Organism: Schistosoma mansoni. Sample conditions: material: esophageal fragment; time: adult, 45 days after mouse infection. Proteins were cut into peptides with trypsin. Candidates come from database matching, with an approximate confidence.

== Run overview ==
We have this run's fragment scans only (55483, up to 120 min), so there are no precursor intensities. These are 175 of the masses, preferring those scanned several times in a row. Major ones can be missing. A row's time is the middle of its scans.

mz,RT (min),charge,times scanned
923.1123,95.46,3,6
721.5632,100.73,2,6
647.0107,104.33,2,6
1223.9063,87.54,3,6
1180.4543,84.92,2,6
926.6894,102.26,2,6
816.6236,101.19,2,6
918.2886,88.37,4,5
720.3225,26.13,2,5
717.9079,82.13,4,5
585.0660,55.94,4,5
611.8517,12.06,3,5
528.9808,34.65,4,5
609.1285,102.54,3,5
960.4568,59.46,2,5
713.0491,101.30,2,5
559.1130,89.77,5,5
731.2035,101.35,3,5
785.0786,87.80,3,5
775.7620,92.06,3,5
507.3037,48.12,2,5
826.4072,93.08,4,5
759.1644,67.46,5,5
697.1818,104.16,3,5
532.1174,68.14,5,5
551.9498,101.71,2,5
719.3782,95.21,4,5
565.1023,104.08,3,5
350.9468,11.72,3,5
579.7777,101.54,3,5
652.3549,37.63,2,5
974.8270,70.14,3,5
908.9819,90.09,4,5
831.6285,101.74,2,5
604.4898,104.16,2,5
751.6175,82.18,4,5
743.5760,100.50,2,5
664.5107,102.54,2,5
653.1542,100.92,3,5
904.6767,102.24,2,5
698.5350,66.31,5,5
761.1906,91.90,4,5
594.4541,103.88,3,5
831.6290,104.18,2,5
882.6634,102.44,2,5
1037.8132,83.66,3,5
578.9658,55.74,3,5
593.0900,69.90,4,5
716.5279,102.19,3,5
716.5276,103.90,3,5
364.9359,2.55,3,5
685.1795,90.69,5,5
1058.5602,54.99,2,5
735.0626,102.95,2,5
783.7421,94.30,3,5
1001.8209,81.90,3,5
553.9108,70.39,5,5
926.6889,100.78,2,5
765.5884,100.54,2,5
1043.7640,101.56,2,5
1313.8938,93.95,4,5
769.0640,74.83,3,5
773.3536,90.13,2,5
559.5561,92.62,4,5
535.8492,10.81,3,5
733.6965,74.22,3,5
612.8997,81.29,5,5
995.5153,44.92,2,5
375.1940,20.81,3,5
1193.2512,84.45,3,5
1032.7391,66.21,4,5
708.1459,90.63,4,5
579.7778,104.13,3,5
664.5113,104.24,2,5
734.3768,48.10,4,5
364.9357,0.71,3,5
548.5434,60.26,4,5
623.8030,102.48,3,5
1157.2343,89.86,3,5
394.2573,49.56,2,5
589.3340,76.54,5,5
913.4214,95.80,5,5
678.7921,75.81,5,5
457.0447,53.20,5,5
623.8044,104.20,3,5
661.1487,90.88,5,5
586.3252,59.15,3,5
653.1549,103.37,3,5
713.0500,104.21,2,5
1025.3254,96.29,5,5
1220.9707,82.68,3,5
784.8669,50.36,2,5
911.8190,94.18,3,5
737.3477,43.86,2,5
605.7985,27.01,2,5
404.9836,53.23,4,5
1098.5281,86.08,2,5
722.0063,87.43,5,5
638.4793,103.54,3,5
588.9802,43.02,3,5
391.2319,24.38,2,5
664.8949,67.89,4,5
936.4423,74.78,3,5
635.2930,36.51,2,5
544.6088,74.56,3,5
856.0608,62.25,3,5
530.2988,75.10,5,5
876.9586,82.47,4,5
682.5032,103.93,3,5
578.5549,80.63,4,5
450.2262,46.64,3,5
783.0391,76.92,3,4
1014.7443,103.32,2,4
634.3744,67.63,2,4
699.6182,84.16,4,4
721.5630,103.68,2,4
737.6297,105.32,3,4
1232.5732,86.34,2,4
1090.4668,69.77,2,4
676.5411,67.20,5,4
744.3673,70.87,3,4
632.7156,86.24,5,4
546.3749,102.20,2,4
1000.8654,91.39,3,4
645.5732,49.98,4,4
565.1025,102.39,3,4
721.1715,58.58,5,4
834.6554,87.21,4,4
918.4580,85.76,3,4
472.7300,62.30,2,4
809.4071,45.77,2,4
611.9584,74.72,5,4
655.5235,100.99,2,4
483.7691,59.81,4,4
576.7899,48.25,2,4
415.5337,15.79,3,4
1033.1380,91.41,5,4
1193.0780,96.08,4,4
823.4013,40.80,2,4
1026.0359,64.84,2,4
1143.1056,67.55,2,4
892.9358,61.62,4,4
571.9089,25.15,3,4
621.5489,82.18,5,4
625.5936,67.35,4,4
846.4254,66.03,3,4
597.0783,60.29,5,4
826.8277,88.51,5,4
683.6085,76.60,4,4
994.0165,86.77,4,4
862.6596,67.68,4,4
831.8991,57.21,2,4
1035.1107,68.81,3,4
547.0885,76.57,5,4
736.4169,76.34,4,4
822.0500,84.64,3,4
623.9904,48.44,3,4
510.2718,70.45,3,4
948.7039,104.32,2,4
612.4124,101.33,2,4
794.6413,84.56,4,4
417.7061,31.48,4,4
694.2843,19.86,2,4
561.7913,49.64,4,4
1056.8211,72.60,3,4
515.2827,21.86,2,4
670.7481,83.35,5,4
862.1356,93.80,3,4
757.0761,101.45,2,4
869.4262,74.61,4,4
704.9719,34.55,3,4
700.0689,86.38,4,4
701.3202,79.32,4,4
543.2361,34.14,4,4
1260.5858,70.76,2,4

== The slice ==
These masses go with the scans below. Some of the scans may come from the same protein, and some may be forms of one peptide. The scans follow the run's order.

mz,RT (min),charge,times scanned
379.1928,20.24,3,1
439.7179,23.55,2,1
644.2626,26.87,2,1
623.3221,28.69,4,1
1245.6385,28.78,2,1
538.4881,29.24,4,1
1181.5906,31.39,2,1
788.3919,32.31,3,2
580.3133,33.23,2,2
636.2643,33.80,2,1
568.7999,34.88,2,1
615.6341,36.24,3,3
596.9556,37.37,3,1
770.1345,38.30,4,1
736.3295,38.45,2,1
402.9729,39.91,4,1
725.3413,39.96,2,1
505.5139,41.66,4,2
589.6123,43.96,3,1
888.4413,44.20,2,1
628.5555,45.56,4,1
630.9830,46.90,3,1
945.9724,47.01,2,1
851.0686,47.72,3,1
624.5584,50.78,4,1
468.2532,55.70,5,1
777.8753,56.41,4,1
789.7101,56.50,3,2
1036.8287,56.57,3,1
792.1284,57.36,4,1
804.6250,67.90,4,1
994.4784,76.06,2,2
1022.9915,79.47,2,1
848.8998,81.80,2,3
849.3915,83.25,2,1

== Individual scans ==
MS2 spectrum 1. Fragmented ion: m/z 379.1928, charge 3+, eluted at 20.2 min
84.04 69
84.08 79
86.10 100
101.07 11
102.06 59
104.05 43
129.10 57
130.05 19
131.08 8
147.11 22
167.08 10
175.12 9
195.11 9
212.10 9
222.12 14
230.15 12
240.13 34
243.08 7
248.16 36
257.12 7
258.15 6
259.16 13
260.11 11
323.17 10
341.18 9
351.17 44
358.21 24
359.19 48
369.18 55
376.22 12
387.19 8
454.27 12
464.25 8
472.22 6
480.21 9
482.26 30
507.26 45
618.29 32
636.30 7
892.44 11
Call: EKELEMQTK
Match confidence: confident
Annotated peaks:
86.10: imm L/I
84.08: imm K-NH3
84.04: imm E-H2O
102.06: a1
129.10: y1-H2O
369.18: b3-H2O
359.19: a3
507.26: y4
104.05: imm M
248.16: y2
240.13: b2-H2O
618.29: y5-H2O
482.26: b4-H2O
358.21: y3-H2O
147.11: y1
376.22: y3
230.15: a2
101.07: imm Q
260.11: int. MQ
387.19: b3
636.30: y5
258.15: b2

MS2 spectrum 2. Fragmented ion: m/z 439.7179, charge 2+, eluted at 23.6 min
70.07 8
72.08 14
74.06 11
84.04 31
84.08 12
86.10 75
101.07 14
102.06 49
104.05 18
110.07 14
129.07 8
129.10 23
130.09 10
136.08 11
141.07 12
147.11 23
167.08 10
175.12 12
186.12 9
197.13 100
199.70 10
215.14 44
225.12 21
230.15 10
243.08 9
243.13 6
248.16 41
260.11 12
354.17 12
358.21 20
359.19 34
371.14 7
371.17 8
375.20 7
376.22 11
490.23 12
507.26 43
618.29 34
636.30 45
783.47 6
Against scan 1, this peptide measures about 257.14 Da lighter. The peaks in common include scan 1's y1, y2, y3, y4 and y5.
Call: ELEMQTK
Match confidence: confident
Annotated peaks:
86.10: imm L/I
102.06: a1
636.30: y5
215.14: a2
507.26: y4
248.16: y2
618.29: y5-H2O
359.19: y3-NH3
84.04: imm E-H2O
147.11: y1
129.10: y1-H2O
225.12: b2-H2O
358.21: y3-H2O
104.05: imm M
101.07: imm Q
490.23: y4-NH3
84.08: imm K-NH3
260.11: int. MQ
354.17: b3-H2O
376.22: y3
74.06: imm T
230.15: y2-H2O
130.09: y1-NH3
375.20: y6++
243.13: b2

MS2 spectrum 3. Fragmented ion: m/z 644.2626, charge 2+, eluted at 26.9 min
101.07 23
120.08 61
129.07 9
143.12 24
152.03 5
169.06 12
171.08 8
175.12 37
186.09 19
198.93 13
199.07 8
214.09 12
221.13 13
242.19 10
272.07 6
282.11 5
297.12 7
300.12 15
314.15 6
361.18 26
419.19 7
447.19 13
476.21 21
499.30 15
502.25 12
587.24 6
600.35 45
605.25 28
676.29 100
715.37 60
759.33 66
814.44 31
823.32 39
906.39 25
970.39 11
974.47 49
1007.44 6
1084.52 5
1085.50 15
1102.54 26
Call: ESTFM(ox)AEDADR
Match confidence: confident
Annotated peaks:
676.29: y6
759.33: y7-CH4SO
120.08: imm F
823.32: y7
175.12: y1
605.25: y5
361.18: y3
906.39: y8-CH4SO
476.21: y4
300.12: b3-H2O
447.19: b4-H2O
970.39: y8
199.07: b2-H2O
1007.44: y9-CH4SO
587.24: y5-H2O
Likely interfering peptide: GQQC(cam)VDTGGPIR (2+, m/z 644.31): b2 186.09, b3 314.15, y5 499.30, y6 600.35, y7 715.37, y8 814.44, y9 974.47, y10 1102.54

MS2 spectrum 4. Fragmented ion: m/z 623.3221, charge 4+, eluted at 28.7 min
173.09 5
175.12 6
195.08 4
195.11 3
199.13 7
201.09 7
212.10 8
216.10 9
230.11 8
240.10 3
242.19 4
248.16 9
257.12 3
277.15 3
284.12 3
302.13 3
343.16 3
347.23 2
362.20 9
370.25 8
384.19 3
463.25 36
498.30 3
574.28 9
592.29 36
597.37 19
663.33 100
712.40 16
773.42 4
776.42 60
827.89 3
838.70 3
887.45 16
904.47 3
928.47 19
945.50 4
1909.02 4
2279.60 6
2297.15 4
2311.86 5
Call: KIQQVDTDKETAQTQLAETNTK
Match confidence: confident
Annotated peaks:
663.33: y6
776.42: y7
592.29: y5
463.25: y4
597.37: b5
928.47: b8
887.45: y8-NH3
712.40: b6
362.20: y3
574.28: y5-H2O
248.16: y2
216.10: int. TN
230.11: int. QT
212.10: int. QT-H2O
370.25: b3
201.09: int. AE
173.09: y3-NH3++
242.19: b2
284.12: int. ETA-H2O
498.30: b4
302.13: int. ETA
904.47: y8
343.16: int. QVD
257.12: int. QQ

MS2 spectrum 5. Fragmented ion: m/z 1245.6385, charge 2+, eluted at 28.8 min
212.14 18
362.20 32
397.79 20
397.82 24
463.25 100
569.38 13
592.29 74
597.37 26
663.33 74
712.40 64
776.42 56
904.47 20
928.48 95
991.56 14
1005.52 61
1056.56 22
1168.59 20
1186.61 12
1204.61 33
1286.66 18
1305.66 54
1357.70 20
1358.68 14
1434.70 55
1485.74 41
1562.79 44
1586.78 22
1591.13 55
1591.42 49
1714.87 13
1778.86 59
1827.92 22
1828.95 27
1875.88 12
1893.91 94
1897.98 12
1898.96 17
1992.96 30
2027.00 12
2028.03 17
Same neutral mass as scan 4, at another charge and at about the same time. Shared peaks include scan 4's b6, b8, y3, y4, y5, y6, y7 and y8.
Call: KIQQVDTDKETAQTQLAETNTK
Match confidence: confident
Annotated peaks:
463.25: y4
928.48: b8
1893.91: y17
663.33: y6
592.29: y5
712.40: b6
1005.52: y9
1778.86: y16
776.42: y7
1434.70: y13
1305.66: y12
1562.79: y14
1485.74: b13
1204.61: y11
362.20: y3
1992.96: y18
597.37: b5
1586.78: b14
1056.56: b9
1827.92: b16
1357.70: b12
1168.59: b10-NH3
904.47: y8
1286.66: b11
2028.03: b18
1898.96: b17
569.38: a5
1714.87: b15
1875.88: y17-H2O
1186.61: y11-H2O

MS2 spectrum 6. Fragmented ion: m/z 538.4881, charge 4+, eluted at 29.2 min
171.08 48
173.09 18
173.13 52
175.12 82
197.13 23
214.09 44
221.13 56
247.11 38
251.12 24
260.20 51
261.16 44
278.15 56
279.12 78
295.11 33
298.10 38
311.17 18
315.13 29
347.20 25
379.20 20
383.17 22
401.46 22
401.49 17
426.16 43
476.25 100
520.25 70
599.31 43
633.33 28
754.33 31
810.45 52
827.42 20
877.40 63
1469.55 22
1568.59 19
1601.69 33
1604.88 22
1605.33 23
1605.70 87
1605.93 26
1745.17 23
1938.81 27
Call: ESTFM(ox)AEDADRKYDEATR
Match confidence: tentative
Annotated peaks:
476.25: y4
175.12: y1
754.33: y6
347.20: y3

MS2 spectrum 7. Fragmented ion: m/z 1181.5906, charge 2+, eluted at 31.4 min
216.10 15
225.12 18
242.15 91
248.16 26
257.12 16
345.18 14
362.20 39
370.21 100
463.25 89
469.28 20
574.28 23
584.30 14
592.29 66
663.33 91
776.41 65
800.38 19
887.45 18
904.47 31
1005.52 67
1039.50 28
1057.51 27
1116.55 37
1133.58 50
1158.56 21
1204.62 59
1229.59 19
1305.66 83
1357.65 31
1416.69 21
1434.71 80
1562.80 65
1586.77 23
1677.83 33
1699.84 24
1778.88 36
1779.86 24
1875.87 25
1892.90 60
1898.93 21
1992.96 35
Compared with scan 4, this peptide measures about 128.09 Da lighter. The peaks in common include scan 4's y2, y3, y4, y5, y6, y7 and y8. Moved by the same mass: that scan's b3 to 242.15 (b2 here), b4 to 370.21 (b3 here), b5 to 469.28 (b4 here), b6 to 584.30 (b5 here), b8 to 800.38 (b7 here).
Call: IQQVDTDKETAQTQLAETNTK
Match confidence: confident
Annotated peaks:
370.21: b3
663.33: y6
242.15: b2
463.25: y4
1305.66: y12
1434.71: y13
1005.52: y9
592.29: y5
1562.80: y14
776.41: y7
1204.62: y11
1133.58: y10
362.20: y3
1116.55: y10-NH3
1778.88: y16
1992.96: y18
1677.83: y15
904.47: y8
1357.65: b12
1039.50: b9-H2O
1057.51: b9
248.16: y2
1699.84: b15
1586.77: b14
574.28: y5-H2O
1158.56: b10
1416.69: y13-H2O
469.28: b4
800.38: b7
1229.59: b11
225.12: b2-NH3
887.45: y8-NH3
257.12: int. QQ
216.10: int. TN
345.18: y3-NH3
584.30: b5

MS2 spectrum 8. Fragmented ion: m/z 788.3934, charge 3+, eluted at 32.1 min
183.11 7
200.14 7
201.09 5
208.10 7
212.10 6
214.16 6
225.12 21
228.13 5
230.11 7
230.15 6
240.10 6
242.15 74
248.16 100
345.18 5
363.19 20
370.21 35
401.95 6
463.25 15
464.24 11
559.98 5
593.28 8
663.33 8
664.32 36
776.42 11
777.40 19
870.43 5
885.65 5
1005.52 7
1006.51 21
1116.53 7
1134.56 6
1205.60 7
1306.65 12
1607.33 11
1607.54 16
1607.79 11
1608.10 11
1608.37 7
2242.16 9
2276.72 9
Against scan 7, the neutral mass is about 0.99 Da heavier. Shared peaks include that scan's b2, b3 and y2. Moved by the same mass: that scan's y3 to 363.19, y4 to 464.24, y5 to 593.28, y6 to 664.32, y7 to 777.40.
Call: IQQVDTDKETAQTQLAETN(deam)TK
Match confidence: confident
Annotated peaks:
248.16: y2
242.15: b2
664.32: y6
370.21: b3
225.12: b2-NH3
1006.51: y9
363.19: y3
777.40: y7
1306.65: y12
464.24: y4
593.28: y5
1205.60: y11
200.14: int. QV-CO
230.11: int. QT
1134.56: y10
230.15: y2-H2O
212.10: int. QT-H2O
214.16: a2
345.18: y3-H2O
201.09: int. AE
228.13: int. QV

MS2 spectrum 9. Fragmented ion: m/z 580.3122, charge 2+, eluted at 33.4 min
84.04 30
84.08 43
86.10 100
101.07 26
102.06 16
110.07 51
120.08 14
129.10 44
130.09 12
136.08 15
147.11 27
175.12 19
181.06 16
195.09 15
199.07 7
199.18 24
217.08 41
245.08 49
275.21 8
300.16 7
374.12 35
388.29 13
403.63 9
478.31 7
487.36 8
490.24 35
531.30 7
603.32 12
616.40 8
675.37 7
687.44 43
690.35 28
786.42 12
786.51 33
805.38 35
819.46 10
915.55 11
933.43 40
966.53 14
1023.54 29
Call: DEEVAEVLKK
Match confidence: confident
Annotated peaks:
86.10: imm L/I
245.08: b2
129.10: y1-H2O
687.44: y6
84.08: imm K-NH3
217.08: a2
374.12: b3
786.51: y7
84.04: imm E-H2O
147.11: y1
102.06: imm E
388.29: y3
130.09: y1-NH3
915.55: y8
487.36: y4
616.40: y5
275.21: y2
300.16: int. EVA

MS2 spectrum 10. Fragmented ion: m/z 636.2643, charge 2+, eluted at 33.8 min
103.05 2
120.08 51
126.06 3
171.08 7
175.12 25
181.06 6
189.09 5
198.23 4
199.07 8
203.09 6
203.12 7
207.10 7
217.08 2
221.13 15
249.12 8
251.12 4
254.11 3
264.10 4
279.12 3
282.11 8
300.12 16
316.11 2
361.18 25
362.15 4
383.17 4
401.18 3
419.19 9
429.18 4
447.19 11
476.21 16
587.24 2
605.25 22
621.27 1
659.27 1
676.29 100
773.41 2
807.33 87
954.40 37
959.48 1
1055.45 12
Relative to scan 3, the neutral mass is about 16.00 Da lighter. The peaks in common include that scan's y1, y3, y4, y5 and y6. Shifted by that mass: scan 3's y7 to 807.33, y8 to 954.40.
Call: ESTFMAEDADR
Match confidence: confident
Annotated peaks:
676.29: y6
807.33: y7
120.08: imm F
954.40: y8
175.12: y1
361.18: y3
605.25: y5
476.21: y4
300.12: b3-H2O
221.13: int. TF-CO
1055.45: y9
447.19: b4-H2O
199.07: b2-H2O
249.12: int. TF
203.09: int. MA
189.09: a2
251.12: int. FM-CO
279.12: int. FM
587.24: y5-H2O
217.08: b2
316.11: int. AED
659.27: y6-NH3

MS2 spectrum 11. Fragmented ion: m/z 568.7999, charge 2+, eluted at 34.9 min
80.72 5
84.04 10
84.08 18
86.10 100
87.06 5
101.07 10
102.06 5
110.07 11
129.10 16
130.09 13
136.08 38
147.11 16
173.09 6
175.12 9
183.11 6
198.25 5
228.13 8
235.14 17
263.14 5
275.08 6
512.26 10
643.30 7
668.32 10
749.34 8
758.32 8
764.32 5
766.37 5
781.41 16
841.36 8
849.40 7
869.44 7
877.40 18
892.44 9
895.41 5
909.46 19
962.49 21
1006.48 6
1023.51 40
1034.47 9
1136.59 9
Call: INQLEEQLK, carrying a sodium ion in place of a proton (+21.982 Da) at an undetermined site
Match confidence: fairly confident
Annotated peaks:
86.10: imm L/I
1023.51: y8
909.46: y7
84.08: imm K-NH3
877.40: b7
129.10: y1-H2O
147.11: y1
781.41: y6
130.09: y1-NH3
512.26: y8++
84.04: imm E-H2O
101.07: imm Q
668.32: y5
1136.59: precursor
892.44: y7-NH3
749.34: b6
228.13: b2
849.40: a7
1006.48: y8-NH3
102.06: imm E
87.06: imm N

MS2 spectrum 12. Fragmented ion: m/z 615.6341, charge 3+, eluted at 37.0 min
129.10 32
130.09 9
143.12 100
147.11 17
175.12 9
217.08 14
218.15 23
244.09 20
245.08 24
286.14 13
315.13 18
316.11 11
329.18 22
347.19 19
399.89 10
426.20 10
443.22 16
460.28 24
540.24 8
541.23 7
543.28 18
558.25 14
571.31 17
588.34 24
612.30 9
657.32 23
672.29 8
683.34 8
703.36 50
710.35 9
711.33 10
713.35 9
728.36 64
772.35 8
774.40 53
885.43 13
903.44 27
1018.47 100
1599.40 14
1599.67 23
Call: (cam)-LDKENAVDEADQLEAK
Match confidence: leaning
Annotated peaks:
143.12: a1
1018.47: y9
728.36: b6
774.40: y7
703.36: y6
129.10: y1-H2O
903.44: y8
588.34: y5
245.08: int. DE
460.28: y4
218.15: y2
657.32: b5
329.18: y3-H2O
244.09: int. EN
347.19: y3
315.13: int. ENA
543.28: b4
571.31: y5-NH3
147.11: y1
443.22: y8-H2O++
217.08: int. DE-CO
885.43: y8-H2O
286.14: b2
316.11: int. DEA
711.33: b6-NH3
710.35: b6-H2O
130.09: y1-NH3

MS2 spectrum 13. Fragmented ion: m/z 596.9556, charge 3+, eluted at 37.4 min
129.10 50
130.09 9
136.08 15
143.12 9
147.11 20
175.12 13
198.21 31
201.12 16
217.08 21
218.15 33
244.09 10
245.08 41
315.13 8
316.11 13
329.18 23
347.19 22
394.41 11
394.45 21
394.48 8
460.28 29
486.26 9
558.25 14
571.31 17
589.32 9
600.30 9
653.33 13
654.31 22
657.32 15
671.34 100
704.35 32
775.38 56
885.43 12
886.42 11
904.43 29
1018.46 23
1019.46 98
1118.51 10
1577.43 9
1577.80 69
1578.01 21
Call: LDKENAVDEADQ(deam)LEAK
Match confidence: confident
Annotated peaks:
671.34: b6
1019.46: y9
775.38: y7
129.10: y1-H2O
245.08: int. DE
218.15: y2
704.35: y6
460.28: y4
904.43: y8
329.18: y3-H2O
654.31: b6-NH3
347.19: y3
217.08: int. DE-CO
147.11: y1
571.31: y5-H2O
201.12: a2
653.33: b6-H2O
316.11: int. DEA
885.43: b8
886.42: y8-H2O
1118.51: y10
244.09: int. EN
600.30: b5
589.32: y5
486.26: b4
130.09: y1-NH3
315.13: int. ENA

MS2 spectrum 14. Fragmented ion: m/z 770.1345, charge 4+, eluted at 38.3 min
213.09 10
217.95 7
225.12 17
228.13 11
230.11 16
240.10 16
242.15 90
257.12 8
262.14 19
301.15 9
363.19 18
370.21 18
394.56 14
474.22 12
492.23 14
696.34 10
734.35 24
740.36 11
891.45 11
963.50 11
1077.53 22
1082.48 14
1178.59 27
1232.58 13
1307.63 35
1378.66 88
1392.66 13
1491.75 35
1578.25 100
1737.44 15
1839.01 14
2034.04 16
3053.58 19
Compared with scan 7, the neutral mass is about 715.34 Da heavier. Shared peaks include that scan's b2 and b3. Shifted by that mass: scan 7's y2 to 963.50 (y8 here), y3 to 1077.53 (y9 here), y4 to 1178.59 (y10 here), y5 to 1307.63 (y11 here), y6 to 1378.66 (y12 here).
Call: IQQVDTDKETAQTQLAETNTKLEETDK
Match confidence: fairly confident
Annotated peaks:
242.15: b2
1378.66: y12
1491.75: y13
1307.63: y11
1178.59: y10
734.35: y6
1077.53: y9
262.14: y2
363.19: y3
370.21: b3
225.12: b2-NH3
230.11: int. QT
492.23: y4
474.22: y4-H2O
963.50: y8
228.13: int. QV
301.15: int. TAQ
257.12: int. QQ

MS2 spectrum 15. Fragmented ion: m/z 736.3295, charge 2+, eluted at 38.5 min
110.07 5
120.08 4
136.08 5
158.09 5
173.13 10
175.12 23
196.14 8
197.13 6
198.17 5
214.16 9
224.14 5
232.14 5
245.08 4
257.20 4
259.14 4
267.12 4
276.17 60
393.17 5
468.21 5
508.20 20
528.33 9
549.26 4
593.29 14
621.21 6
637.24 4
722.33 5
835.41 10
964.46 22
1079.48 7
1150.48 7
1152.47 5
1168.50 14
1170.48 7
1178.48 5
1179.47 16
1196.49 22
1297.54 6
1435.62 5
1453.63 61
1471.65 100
Call: QLEDELESTETR + a sodium ion in place of a proton (+21.982 Da) (site open)
Match confidence: fairly confident
Annotated peaks:
1471.65: precursor
276.17: y2
175.12: y1
1196.49: b10
964.46: y8
508.20: b4
1179.47: b10-NH3
593.29: y5
1168.50: a10
835.41: y7
214.16: a2
1079.48: y9
1297.54: b11
722.33: y6
1178.48: b10-H2O
393.17: b3
224.14: b2-H2O
158.09: y1-NH3
245.08: int. DE
637.24: b5
259.14: y2-NH3

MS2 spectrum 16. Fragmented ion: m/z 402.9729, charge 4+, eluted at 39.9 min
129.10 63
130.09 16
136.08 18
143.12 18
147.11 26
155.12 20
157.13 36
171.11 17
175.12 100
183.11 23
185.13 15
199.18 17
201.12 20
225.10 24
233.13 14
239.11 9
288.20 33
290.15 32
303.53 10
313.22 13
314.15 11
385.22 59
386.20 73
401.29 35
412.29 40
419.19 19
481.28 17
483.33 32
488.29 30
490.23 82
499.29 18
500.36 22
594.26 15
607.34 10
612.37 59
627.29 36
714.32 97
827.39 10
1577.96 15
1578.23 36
Call: KLAVAEVALSHAEDR
Match confidence: confident
Annotated peaks:
175.12: y1
714.32: y6
490.23: y4
612.37: b6
412.29: b4
627.29: y5
157.13: int. LA-CO
290.15: y2
483.33: b5
225.10: int. SH
183.11: int. LS-H2O
201.12: int. LS
419.19: y3
143.12: int. AV-CO
171.11: int. AV
185.13: int. LA
313.22: b3
314.15: y5++
827.39: y7

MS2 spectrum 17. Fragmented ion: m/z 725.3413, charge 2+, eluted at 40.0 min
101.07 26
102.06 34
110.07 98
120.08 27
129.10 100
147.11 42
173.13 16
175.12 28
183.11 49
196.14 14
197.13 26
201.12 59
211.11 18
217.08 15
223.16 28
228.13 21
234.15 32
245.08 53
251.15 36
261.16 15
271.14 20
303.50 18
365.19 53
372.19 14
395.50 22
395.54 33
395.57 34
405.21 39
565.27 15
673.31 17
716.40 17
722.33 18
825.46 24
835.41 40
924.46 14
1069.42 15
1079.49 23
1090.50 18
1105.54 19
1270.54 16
Against scan 15, this peptide measures about 21.98 Da lighter. Shared peaks include that scan's y1, y6, y7 and y9.
Call: QLEDELESTETR
Match confidence: fairly confident
Annotated peaks:
835.41: y7
405.21: y3
102.06: imm E
175.12: y1
101.07: a1
1079.49: y9
722.33: y6

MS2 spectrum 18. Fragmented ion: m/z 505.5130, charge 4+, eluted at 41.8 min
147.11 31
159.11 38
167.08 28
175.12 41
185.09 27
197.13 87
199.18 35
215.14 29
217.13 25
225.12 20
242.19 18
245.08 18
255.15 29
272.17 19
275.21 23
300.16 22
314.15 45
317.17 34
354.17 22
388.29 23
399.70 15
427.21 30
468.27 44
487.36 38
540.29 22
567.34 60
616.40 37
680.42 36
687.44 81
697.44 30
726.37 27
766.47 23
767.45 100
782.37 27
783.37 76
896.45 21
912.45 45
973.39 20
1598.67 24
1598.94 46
Compared with scan 9, the neutral mass is about 859.41 Da heavier. The peaks in common include scan 9's y1, y2, y3, y4, y5 and y6.
Call: ELEMQTKDEEVAEVLKK
Match confidence: fairly confident
Annotated peaks:
687.44: y6
487.36: y4
616.40: y5
147.11: y1
215.14: a2
275.21: y2
388.29: y3
300.16: int. EVA
354.17: b3-H2O
225.12: b2-H2O

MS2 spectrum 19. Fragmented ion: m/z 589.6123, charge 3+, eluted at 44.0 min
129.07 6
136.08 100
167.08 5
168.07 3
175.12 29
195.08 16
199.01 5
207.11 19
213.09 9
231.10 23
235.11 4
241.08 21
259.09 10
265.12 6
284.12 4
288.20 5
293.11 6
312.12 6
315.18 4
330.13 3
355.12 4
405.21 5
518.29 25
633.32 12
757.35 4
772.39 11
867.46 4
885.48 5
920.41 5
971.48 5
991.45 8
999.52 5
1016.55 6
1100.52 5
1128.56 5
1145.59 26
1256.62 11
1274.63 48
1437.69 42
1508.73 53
Call: EEAYEENIRDLTER
Match confidence: confident
Annotated peaks:
136.08: imm Y
1508.73: y12
1274.63: y10
1437.69: y11
175.12: y1
1145.59: y9
518.29: y4
231.10: a2
241.08: b2-H2O
207.11: int. AY-CO
633.32: y5
772.39: y6-NH3
1256.62: y10-H2O
259.09: b2
265.12: int. YE-CO
312.12: b3-H2O
1016.55: y8
293.11: int. YE
405.21: y3
999.52: y8-NH3
1128.56: y9-NH3
885.48: y7-NH3
235.11: int. AY
330.13: b3

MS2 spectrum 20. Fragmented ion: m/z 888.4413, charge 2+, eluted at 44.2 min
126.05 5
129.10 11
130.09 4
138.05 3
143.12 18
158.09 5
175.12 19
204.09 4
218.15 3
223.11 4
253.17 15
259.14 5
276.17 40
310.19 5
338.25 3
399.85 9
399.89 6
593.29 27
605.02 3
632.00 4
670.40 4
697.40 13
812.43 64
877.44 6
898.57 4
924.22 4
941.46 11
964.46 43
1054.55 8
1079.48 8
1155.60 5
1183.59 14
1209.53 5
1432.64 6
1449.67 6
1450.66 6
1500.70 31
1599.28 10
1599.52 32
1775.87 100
Against scan 15, this peptide measures about 304.22 Da heavier. Shared peaks include scan 15's y1, y2, y5, y8 and y9. Moved by the same mass: scan 15's b3 to 697.40 (b5 here), b4 to 812.43 (b6 here), b5 to 941.46 (b7 here), b10 to 1500.70 (b12 here).
Call: (cam)-IRQLEDELESTETR
Match confidence: leaning
Annotated peaks:
1775.87: precursor
812.43: b6
964.46: y8
276.17: y2
1500.70: b12
593.29: y5
175.12: y1
143.12: a1
1183.59: b9
697.40: b5
941.46: b7
1079.48: y9
1054.55: b8
1432.64: y12-NH3
1449.67: y12
310.19: b2-NH3
158.09: y1-NH3
1155.60: a9
259.14: y2-NH3

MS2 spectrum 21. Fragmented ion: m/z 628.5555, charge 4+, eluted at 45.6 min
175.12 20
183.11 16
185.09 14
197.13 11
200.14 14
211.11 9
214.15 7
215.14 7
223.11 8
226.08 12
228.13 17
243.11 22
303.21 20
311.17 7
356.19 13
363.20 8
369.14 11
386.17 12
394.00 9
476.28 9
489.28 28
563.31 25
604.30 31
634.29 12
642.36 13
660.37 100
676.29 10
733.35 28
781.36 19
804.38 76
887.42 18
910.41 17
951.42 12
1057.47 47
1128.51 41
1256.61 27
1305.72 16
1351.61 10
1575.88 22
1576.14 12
Call: INQLEEQLKESTFM(ox)AEDADRK
Match confidence: fairly confident
Annotated peaks:
804.38: y7
604.30: y5
489.28: y4
733.35: y6
303.21: y2
887.42: y8-CH4SO
228.13: b2
200.14: a2
356.19: b3
951.42: y8
1351.61: y12-CH4SO
211.11: b2-NH3
Likely interfering peptide: KKYGNLSLNSSLPSSNYPSISTR (4+, m/z 629.08): y1 175.12, y3 363.20, y4 476.28, y5 563.31, y6 660.37, b12 1305.72

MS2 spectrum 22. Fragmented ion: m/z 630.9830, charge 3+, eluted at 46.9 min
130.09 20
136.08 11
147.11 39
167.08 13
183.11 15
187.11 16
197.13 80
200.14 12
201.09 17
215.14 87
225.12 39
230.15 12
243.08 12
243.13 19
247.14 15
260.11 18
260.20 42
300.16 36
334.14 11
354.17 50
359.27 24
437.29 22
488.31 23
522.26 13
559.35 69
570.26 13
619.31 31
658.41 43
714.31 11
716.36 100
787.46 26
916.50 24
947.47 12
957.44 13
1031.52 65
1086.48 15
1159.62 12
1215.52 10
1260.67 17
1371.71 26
Against scan 18, the neutral mass is about 128.10 Da lighter. The peaks in common include scan 18's y1. Moved by the same mass: that scan's y3 to 260.20 (y2 here), y4 to 359.27 (y3 here), y5 to 488.31 (y4 here), y6 to 559.35 (y5 here).
Call: ELEMQTKDEEVAEVLK
Match confidence: confident
Annotated peaks:
215.14: a2
559.35: y5
1031.52: y9
354.17: b3-H2O
658.41: y6
260.20: y2
225.12: b2-H2O
147.11: y1
300.16: int. EVA
787.46: y7
1371.71: y12-NH3
916.50: y8
359.27: y3
488.31: y4
130.09: y1-NH3
243.13: b2
260.11: int. MQ
201.09: int. AE
1260.67: y11
1086.48: b9-H2O
957.44: b8-H2O
1159.62: y10
230.15: int. TK
714.31: b6-H2O
1215.52: b10-H2O

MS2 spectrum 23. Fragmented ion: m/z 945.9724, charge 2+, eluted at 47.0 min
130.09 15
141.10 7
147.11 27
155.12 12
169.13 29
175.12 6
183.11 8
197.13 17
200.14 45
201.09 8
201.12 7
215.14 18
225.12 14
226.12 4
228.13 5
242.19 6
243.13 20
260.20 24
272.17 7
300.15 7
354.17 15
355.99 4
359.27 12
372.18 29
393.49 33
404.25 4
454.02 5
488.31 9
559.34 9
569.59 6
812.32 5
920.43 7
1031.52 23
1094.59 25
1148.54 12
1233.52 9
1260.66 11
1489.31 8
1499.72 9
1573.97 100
Same neutral mass as scan 22, in a different charge state and at about the same time. The peaks in common include that scan's b2, y1, y2, y3, y4, y5, y9 and y11.
Call: ELEMQTKDEEVAEVLK
Match confidence: confident
Annotated peaks:
372.18: b3
147.11: y1
260.20: y2
1031.52: y9
243.13: b2
215.14: a2
130.09: y1-NH3
354.17: b3-H2O
225.12: b2-H2O
359.27: y3
1260.66: y11
488.31: y4
559.34: y5
1233.52: b10
300.15: int. EVA
242.19: y2-H2O

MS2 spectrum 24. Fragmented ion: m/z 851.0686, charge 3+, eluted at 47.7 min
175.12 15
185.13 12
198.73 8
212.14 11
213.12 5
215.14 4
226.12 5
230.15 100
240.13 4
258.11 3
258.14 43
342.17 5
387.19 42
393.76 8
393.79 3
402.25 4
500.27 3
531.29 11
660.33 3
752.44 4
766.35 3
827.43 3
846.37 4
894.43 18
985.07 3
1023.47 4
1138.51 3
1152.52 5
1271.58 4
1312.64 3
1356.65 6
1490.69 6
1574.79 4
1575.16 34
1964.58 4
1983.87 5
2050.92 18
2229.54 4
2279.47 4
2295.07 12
Call: (cam)-SLEISEQEAAQREEAYEENIR
Match confidence: leaning
Annotated peaks:
230.15: a2
258.14: b2
387.19: b3
894.43: y7
175.12: y1
531.29: y4
1490.69: y12-NH3
1152.52: y9
402.25: y3
240.13: b2-H2O
1023.47: y8
660.33: y5
500.27: b4
258.11: int. EQ

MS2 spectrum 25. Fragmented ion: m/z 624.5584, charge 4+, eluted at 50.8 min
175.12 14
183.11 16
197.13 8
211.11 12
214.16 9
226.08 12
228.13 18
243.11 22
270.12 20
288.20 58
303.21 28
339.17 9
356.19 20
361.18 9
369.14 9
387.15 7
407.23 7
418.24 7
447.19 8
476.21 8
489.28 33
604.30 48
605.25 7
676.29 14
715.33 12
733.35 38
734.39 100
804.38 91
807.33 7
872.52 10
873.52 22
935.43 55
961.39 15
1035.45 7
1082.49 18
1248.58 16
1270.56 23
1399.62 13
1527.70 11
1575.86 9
Against scan 21, the neutral mass is about 15.99 Da lighter. The peaks in common include scan 21's b2, b3, y2, y4, y5, y6 and y7. Moved by the same mass: that scan's y8 to 935.43.
Call: INQLEEQLKESTFMAEDADRK
Match confidence: confident
Annotated peaks:
804.38: y7
935.43: y8
604.30: y5
733.35: y6
489.28: y4
303.21: y2
1270.56: y11
243.11: int. NQ
356.19: b3
1082.49: y9
228.13: b2
1399.62: y12
715.33: y6-H2O
211.11: b2-NH3
1527.70: y13
369.14: int. EEQ-H2O
339.17: b3-NH3
387.15: int. EEQ
418.24: y3

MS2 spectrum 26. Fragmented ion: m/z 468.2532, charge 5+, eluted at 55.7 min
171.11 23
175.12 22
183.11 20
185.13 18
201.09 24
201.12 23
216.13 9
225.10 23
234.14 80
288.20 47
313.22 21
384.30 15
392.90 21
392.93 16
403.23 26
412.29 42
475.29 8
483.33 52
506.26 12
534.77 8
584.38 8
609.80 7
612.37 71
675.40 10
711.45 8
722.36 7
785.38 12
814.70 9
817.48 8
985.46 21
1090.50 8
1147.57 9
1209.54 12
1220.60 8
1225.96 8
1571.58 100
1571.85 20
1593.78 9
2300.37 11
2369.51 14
Compared with scan 16, the neutral mass is about 728.37 Da heavier. Recurring here: that scan's b3, b4, b5 and b6. Shifted by that mass: that scan's y3 to 1147.57 (y10 here).
Call: KLAVAEVALSHAEDRIEAAESK
Match confidence: fairly confident
Annotated peaks:
234.14: y2
612.37: b6
483.33: b5
412.29: b4
313.22: b3
384.30: a4
216.13: y2-H2O
1147.57: y10
584.38: a6
711.45: b7
609.80: y11++

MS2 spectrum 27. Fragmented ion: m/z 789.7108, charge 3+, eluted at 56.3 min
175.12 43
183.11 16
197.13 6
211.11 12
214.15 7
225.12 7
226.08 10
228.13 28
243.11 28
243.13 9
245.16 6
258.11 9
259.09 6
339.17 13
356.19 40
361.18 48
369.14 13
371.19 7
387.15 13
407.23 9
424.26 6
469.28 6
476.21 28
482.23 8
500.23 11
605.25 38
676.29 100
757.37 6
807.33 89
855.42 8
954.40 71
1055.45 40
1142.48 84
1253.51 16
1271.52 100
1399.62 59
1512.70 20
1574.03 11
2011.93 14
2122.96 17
Compared with scan 25, this peptide measures about 128.09 Da lighter. The peaks in common include that scan's b2 and b3. Shifted by that mass: that scan's y2 to 175.12 (y1 here), y4 to 361.18 (y3 here), y5 to 476.21 (y4 here), y6 to 605.25 (y5 here), y7 to 676.29 (y6 here).
Call: INQLEEQLKESTFMAEDADR
Match confidence: confident
Annotated peaks:
676.29: y6
1271.52: y11
807.33: y7
1142.48: y10
954.40: y8
1399.62: y12
361.18: y3
175.12: y1
356.19: b3
1055.45: y9
605.25: y5
228.13: b2
476.21: y4
243.11: int. NQ
1512.70: y13
2122.96: y18-NH3
1253.51: y11-H2O
2011.93: y17
387.15: int. EEQ
369.14: int. EEQ-H2O
339.17: b3-NH3
211.11: b2-NH3
500.23: int. QLEE
258.11: int. EQ
243.13: int. LE
855.42: b7
371.19: int. QLE
225.12: int. LE-H2O
469.28: b4
259.09: int. EE

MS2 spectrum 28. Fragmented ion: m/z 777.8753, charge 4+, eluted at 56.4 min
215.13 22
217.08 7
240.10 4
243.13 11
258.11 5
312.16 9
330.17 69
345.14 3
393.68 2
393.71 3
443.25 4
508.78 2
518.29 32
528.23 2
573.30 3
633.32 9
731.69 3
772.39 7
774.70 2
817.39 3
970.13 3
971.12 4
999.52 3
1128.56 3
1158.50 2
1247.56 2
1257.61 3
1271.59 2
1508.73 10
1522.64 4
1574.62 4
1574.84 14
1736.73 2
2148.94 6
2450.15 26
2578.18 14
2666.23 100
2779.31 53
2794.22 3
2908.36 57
Against scan 19, the neutral mass is about 1341.66 Da heavier. The peaks in common include scan 19's y4, y5 and y12. Shifted by that mass: that scan's y11 to 2779.31 (y23 here).
Call: SLEISEQEAAQREEAYEENIRDLTER
Match confidence: fairly confident
Annotated peaks:
2666.23: y22
330.17: b3
2908.36: y24
2779.31: y23
518.29: y4
2450.15: y20
243.13: int. LE
1508.73: y12
312.16: b3-H2O
633.32: y5
772.39: y6-NH3
217.08: int. SE
258.11: int. EQ
240.10: int. EQ-H2O
443.25: b4
731.69: y18+++
1128.56: y9-NH3
999.52: y8-NH3
970.13: y24+++
573.30: y9++
817.39: y20+++
345.14: int. SEQ
1257.61: y10-NH3
508.78: y8++
774.70: y19+++

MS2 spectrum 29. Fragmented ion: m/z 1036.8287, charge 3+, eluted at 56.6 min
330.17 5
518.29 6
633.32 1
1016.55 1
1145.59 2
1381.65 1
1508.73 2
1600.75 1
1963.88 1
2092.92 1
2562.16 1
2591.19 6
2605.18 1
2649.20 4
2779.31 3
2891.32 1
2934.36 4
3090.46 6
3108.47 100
The same neutral mass as scan 28, in a different charge state and at about the same time. Shared peaks include scan 28's b3, y4, y5, y12 and y23.
Call: SLEISEQEAAQREEAYEENIRDLTER
Match confidence: fairly confident
Annotated peaks:
3108.47: precursor
2591.19: b22
518.29: y4
330.17: b3
2934.36: b25
2649.20: y22-NH3
2779.31: y23
1508.73: y12
1145.59: y9
2092.92: b18
1963.88: b17
1016.55: y8
1600.75: b14
1381.65: y23-NH3++
2562.16: y21-NH3
2891.32: y24-NH3
633.32: y5

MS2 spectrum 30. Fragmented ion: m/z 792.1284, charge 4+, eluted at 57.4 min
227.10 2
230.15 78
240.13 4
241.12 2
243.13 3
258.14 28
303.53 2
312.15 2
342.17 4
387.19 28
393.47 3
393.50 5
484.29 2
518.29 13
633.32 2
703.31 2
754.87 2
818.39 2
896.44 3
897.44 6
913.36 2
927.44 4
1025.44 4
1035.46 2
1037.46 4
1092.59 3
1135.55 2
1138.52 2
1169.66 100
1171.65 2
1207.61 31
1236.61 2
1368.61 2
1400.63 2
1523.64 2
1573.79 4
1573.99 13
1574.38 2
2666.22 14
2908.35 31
Call: (cam)-SLEISEQEAAQREEAYEENIRDLTER
Match confidence: doubtful
Annotated peaks:
230.15: a2
2908.35: y24
258.14: b2
387.19: b3
2666.22: y22
518.29: y4
240.13: b2-H2O
243.13: int. LE
754.87: y12++
633.32: y5

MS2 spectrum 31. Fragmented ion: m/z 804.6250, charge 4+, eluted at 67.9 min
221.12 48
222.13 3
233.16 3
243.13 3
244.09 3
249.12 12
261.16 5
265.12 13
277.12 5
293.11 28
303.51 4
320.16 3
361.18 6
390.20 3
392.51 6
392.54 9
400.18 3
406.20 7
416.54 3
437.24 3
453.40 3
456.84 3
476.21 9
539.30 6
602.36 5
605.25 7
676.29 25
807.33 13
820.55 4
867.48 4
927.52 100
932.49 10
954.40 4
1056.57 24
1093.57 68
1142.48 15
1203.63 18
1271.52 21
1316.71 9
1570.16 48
Against scan 27, the neutral mass is about 848.36 Da heavier. Shared peaks include that scan's y3, y4, y5, y6, y7, y8, y10 and y11.
Call: TFADEERINQLEEQLKESTFMAEDADR
Match confidence: fairly confident
Annotated peaks:
676.29: y6
1271.52: y11
1142.48: y10
807.33: y7
249.12: b2
476.21: y4
605.25: y5
361.18: y3
954.40: y8
320.16: b3
Likely interfering peptide: KVEWEFIPTSGLKPGMHITGGDIYGIVPENTLVQHR (5+, m/z 804.63): y4 539.30, y7 867.48, b7 932.49, y9 1093.57

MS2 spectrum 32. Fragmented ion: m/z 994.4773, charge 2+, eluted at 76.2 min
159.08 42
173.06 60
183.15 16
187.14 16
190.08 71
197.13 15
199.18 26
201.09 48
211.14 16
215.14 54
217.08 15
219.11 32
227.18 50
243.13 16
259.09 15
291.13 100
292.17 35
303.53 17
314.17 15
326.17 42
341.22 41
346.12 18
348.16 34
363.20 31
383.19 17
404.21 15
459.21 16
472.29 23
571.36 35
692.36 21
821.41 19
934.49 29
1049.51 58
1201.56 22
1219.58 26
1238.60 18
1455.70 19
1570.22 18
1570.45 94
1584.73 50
Call: YKALSEELDSTFAELTGN
Match confidence: confident
Annotated peaks:
291.13: y3
190.08: y2
173.06: y2-NH3
1049.51: b9
215.14: int. LT
1584.73: b14
201.09: int. AE
159.08: int. TG
292.17: b2
348.16: int. FAE
219.11: int. FA
363.20: b3
934.49: b8
1219.58: b11-H2O
692.36: b6
821.41: b7
1455.70: b13
346.12: int. SEE
243.13: int. EL
187.14: int. LT-CO
459.21: int. LSEE
259.09: int. EE
404.21: y4
217.08: int. SE
314.17: int. AEL
197.13: int. LT-H2O

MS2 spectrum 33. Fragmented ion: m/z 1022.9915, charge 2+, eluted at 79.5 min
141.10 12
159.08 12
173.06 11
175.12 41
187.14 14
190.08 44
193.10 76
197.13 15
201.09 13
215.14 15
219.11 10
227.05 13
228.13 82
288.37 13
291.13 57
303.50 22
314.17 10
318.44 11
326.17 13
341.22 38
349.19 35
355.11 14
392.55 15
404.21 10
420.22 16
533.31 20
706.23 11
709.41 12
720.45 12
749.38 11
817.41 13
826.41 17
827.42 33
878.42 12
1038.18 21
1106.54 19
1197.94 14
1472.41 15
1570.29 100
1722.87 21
Relative to scan 32, the neutral mass is about 57.03 Da heavier. Shared peaks include scan 32's y2, y3 and y4. Moved by the same mass: that scan's b2 to 349.19, b3 to 420.22, b6 to 749.38, b7 to 878.42, b9 to 1106.54.
Call: (cam)-YKALSEELDSTFAELTGN
Match confidence: leaning
Annotated peaks:
193.10: a1
291.13: y3
190.08: y2
349.19: b2
533.31: b4
1106.54: b9
420.22: b3
878.42: b7
173.06: y2-NH3
749.38: b6
404.21: y4
314.17: int. AEL

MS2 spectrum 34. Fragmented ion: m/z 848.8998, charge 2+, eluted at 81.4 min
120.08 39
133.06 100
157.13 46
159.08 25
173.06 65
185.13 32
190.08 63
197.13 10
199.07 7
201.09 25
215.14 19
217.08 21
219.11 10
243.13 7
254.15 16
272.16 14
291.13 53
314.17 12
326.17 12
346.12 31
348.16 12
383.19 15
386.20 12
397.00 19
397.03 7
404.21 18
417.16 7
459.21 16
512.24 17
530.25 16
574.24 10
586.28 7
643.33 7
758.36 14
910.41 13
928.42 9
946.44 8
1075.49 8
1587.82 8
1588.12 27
Relative to scan 32, this peptide measures about 291.15 Da lighter. Shared peaks include scan 32's y2, y3 and y4. Moved by the same mass: scan 32's b7 to 530.25 (b5 here), b8 to 643.33 (b6 here), b9 to 758.36 (b7 here).
Call: ALSEELDSTFAELTGN
Match confidence: confident
Annotated peaks:
133.06: y1
173.06: y2-NH3
190.08: y2
291.13: y3
157.13: a2
120.08: imm F
185.13: b2
346.12: int. SEE
159.08: int. TG
201.09: int. AE
217.08: int. SE
215.14: int. LT
404.21: y4
512.24: b5-H2O
459.21: int. LSEE
530.25: b5
254.15: b3-H2O
383.19: b4-H2O
272.16: b3
758.36: b7
348.16: int. FAE
386.20: y4-H2O
314.17: int. AEL
197.13: int. LT-H2O
219.11: int. FA
928.42: b9-H2O
946.44: b9
1075.49: b10-H2O
586.28: y6-H2O
199.07: int. SE-H2O
243.13: int. EL
643.33: b6

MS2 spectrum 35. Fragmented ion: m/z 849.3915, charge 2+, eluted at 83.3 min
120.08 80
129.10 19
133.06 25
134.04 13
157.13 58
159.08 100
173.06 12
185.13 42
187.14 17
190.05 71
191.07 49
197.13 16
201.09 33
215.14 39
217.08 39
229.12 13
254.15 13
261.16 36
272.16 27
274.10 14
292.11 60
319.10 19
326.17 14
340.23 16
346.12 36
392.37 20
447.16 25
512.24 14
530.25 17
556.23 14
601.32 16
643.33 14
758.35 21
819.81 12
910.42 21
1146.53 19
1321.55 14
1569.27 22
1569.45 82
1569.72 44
Relative to scan 34, the neutral mass is about 0.98 Da heavier. Shared peaks include that scan's b2, b3, b5, b6 and b7. Shifted by that mass: that scan's y1 to 134.04, y2 to 191.07, y3 to 292.11.
Call: ALSEELDSTFAELTGN(deam)
Match confidence: fairly confident
Annotated peaks:
120.08: imm F
292.11: y3
157.13: a2
191.07: y2
185.13: b2
346.12: int. SEE
272.16: b3
758.35: b7
1146.53: b11-H2O
530.25: b5
512.24: b5-H2O
274.10: y3-H2O
643.33: b6
254.15: b3-H2O
134.04: y1
173.06: y2-H2O

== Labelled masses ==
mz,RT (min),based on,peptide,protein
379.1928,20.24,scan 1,EKELEMQTK,Tropomyosin-2 (P42638)
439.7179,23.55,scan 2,ELEMQTK,Tropomyosin-2 (P42638)
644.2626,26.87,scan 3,ESTFM(ox)AEDADR,Tropomyosin-2 (P42638)
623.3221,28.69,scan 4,KIQQVDTDKETAQTQLAETNTK,Tropomyosin-2 (P42638)
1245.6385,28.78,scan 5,KIQQVDTDKETAQTQLAETNTK,Tropomyosin-2 (P42638)
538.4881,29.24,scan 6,ESTFM(ox)AEDADRKYDEATR (uncertain),"a variant or close relative of Tropomyosin-2 (P42638), if the peptide is right"
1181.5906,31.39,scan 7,IQQVDTDKETAQTQLAETNTK,Tropomyosin-2 (P42638)
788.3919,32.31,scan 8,IQQVDTDKETAQTQLAETN(deam)TK,Tropomyosin-2 (P42638)
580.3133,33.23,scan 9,DEEVAEVLKK,Tropomyosin-2 (P42638)
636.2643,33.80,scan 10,ESTFMAEDADR,Tropomyosin-2 (P42638)
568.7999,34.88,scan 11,INQLEEQLK with a sodium ion in place of a proton (+21.982 Da) (unlocalised),Tropomyosin-2 (P42638)
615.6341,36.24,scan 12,(cam)-LDKENAVDEADQLEAK (uncertain),"Tropomyosin-2 (P42638), if the peptide is right"
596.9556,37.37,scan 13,LDKENAVDEADQ(deam)LEAK,Tropomyosin-2 (P42638)
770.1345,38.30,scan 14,IQQVDTDKETAQTQLAETNTKLEETDK,Tropomyosin-2 (P42638)
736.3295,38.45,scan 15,"QLEDELESTETR and a sodium ion in place of a proton (+21.982 Da), position not fixed by the fragments",Tropomyosin-2 (P42638)
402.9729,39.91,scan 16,KLAVAEVALSHAEDR,a variant or close relative of Tropomyosin-2 (P42638)
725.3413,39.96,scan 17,QLEDELESTETR,Tropomyosin-2 (P42638)
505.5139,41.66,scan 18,ELEMQTKDEEVAEVLKK,Tropomyosin-2 (P42638)
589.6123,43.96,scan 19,EEAYEENIRDLTER,Tropomyosin-2 (P42638)
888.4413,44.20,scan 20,(cam)-IRQLEDELESTETR (uncertain),"Tropomyosin-2 (P42638), if the peptide is right"
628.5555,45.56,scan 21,INQLEEQLKESTFM(ox)AEDADRK,Tropomyosin-2 (P42638)
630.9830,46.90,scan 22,ELEMQTKDEEVAEVLK,Tropomyosin-2 (P42638)
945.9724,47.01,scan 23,ELEMQTKDEEVAEVLK,Tropomyosin-2 (P42638)
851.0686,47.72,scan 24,(cam)-SLEISEQEAAQREEAYEENIR (uncertain),"Tropomyosin-2 (P42638), if the peptide is right"
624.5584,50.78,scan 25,INQLEEQLKESTFMAEDADRK,Tropomyosin-2 (P42638)
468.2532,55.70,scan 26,KLAVAEVALSHAEDRIEAAESK,a variant or close relative of Tropomyosin-2 (P42638)
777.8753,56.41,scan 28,SLEISEQEAAQREEAYEENIRDLTER,Tropomyosin-2 (P42638)
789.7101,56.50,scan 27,INQLEEQLKESTFMAEDADR,Tropomyosin-2 (P42638)
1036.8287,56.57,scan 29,SLEISEQEAAQREEAYEENIRDLTER,Tropomyosin-2 (P42638)
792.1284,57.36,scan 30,(cam)-SLEISEQEAAQREEAYEENIRDLTER (only a guess),"Tropomyosin-2 (P42638), if the peptide is right"
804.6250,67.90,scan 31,TFADEERINQLEEQLKESTFMAEDADR,Tropomyosin-2 (P42638)
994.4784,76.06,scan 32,YKALSEELDSTFAELTGN,Tropomyosin-2 (P42638)
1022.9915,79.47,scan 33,(cam)-YKALSEELDSTFAELTGN (uncertain),"Tropomyosin-2 (P42638), if the peptide is right"
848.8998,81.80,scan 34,ALSEELDSTFAELTGN,Tropomyosin-2 (P42638)
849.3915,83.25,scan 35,ALSEELDSTFAELTGN(deam),Tropomyosin-2 (P42638)

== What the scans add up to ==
- Scans 1, 2, 3, 4, 5, 7, 8, 9, 10, 11, 13, 14, 15, 16, 17, 18, 19, 21, 22, 23, 25, 26, 27, 28, 29, 31, 32, 34 and 35: 21 peptides of Tropomyosin-2 (P42638) or of its close relatives. Scans 6, 12, 20, 24, 30 and 33 may belong here too.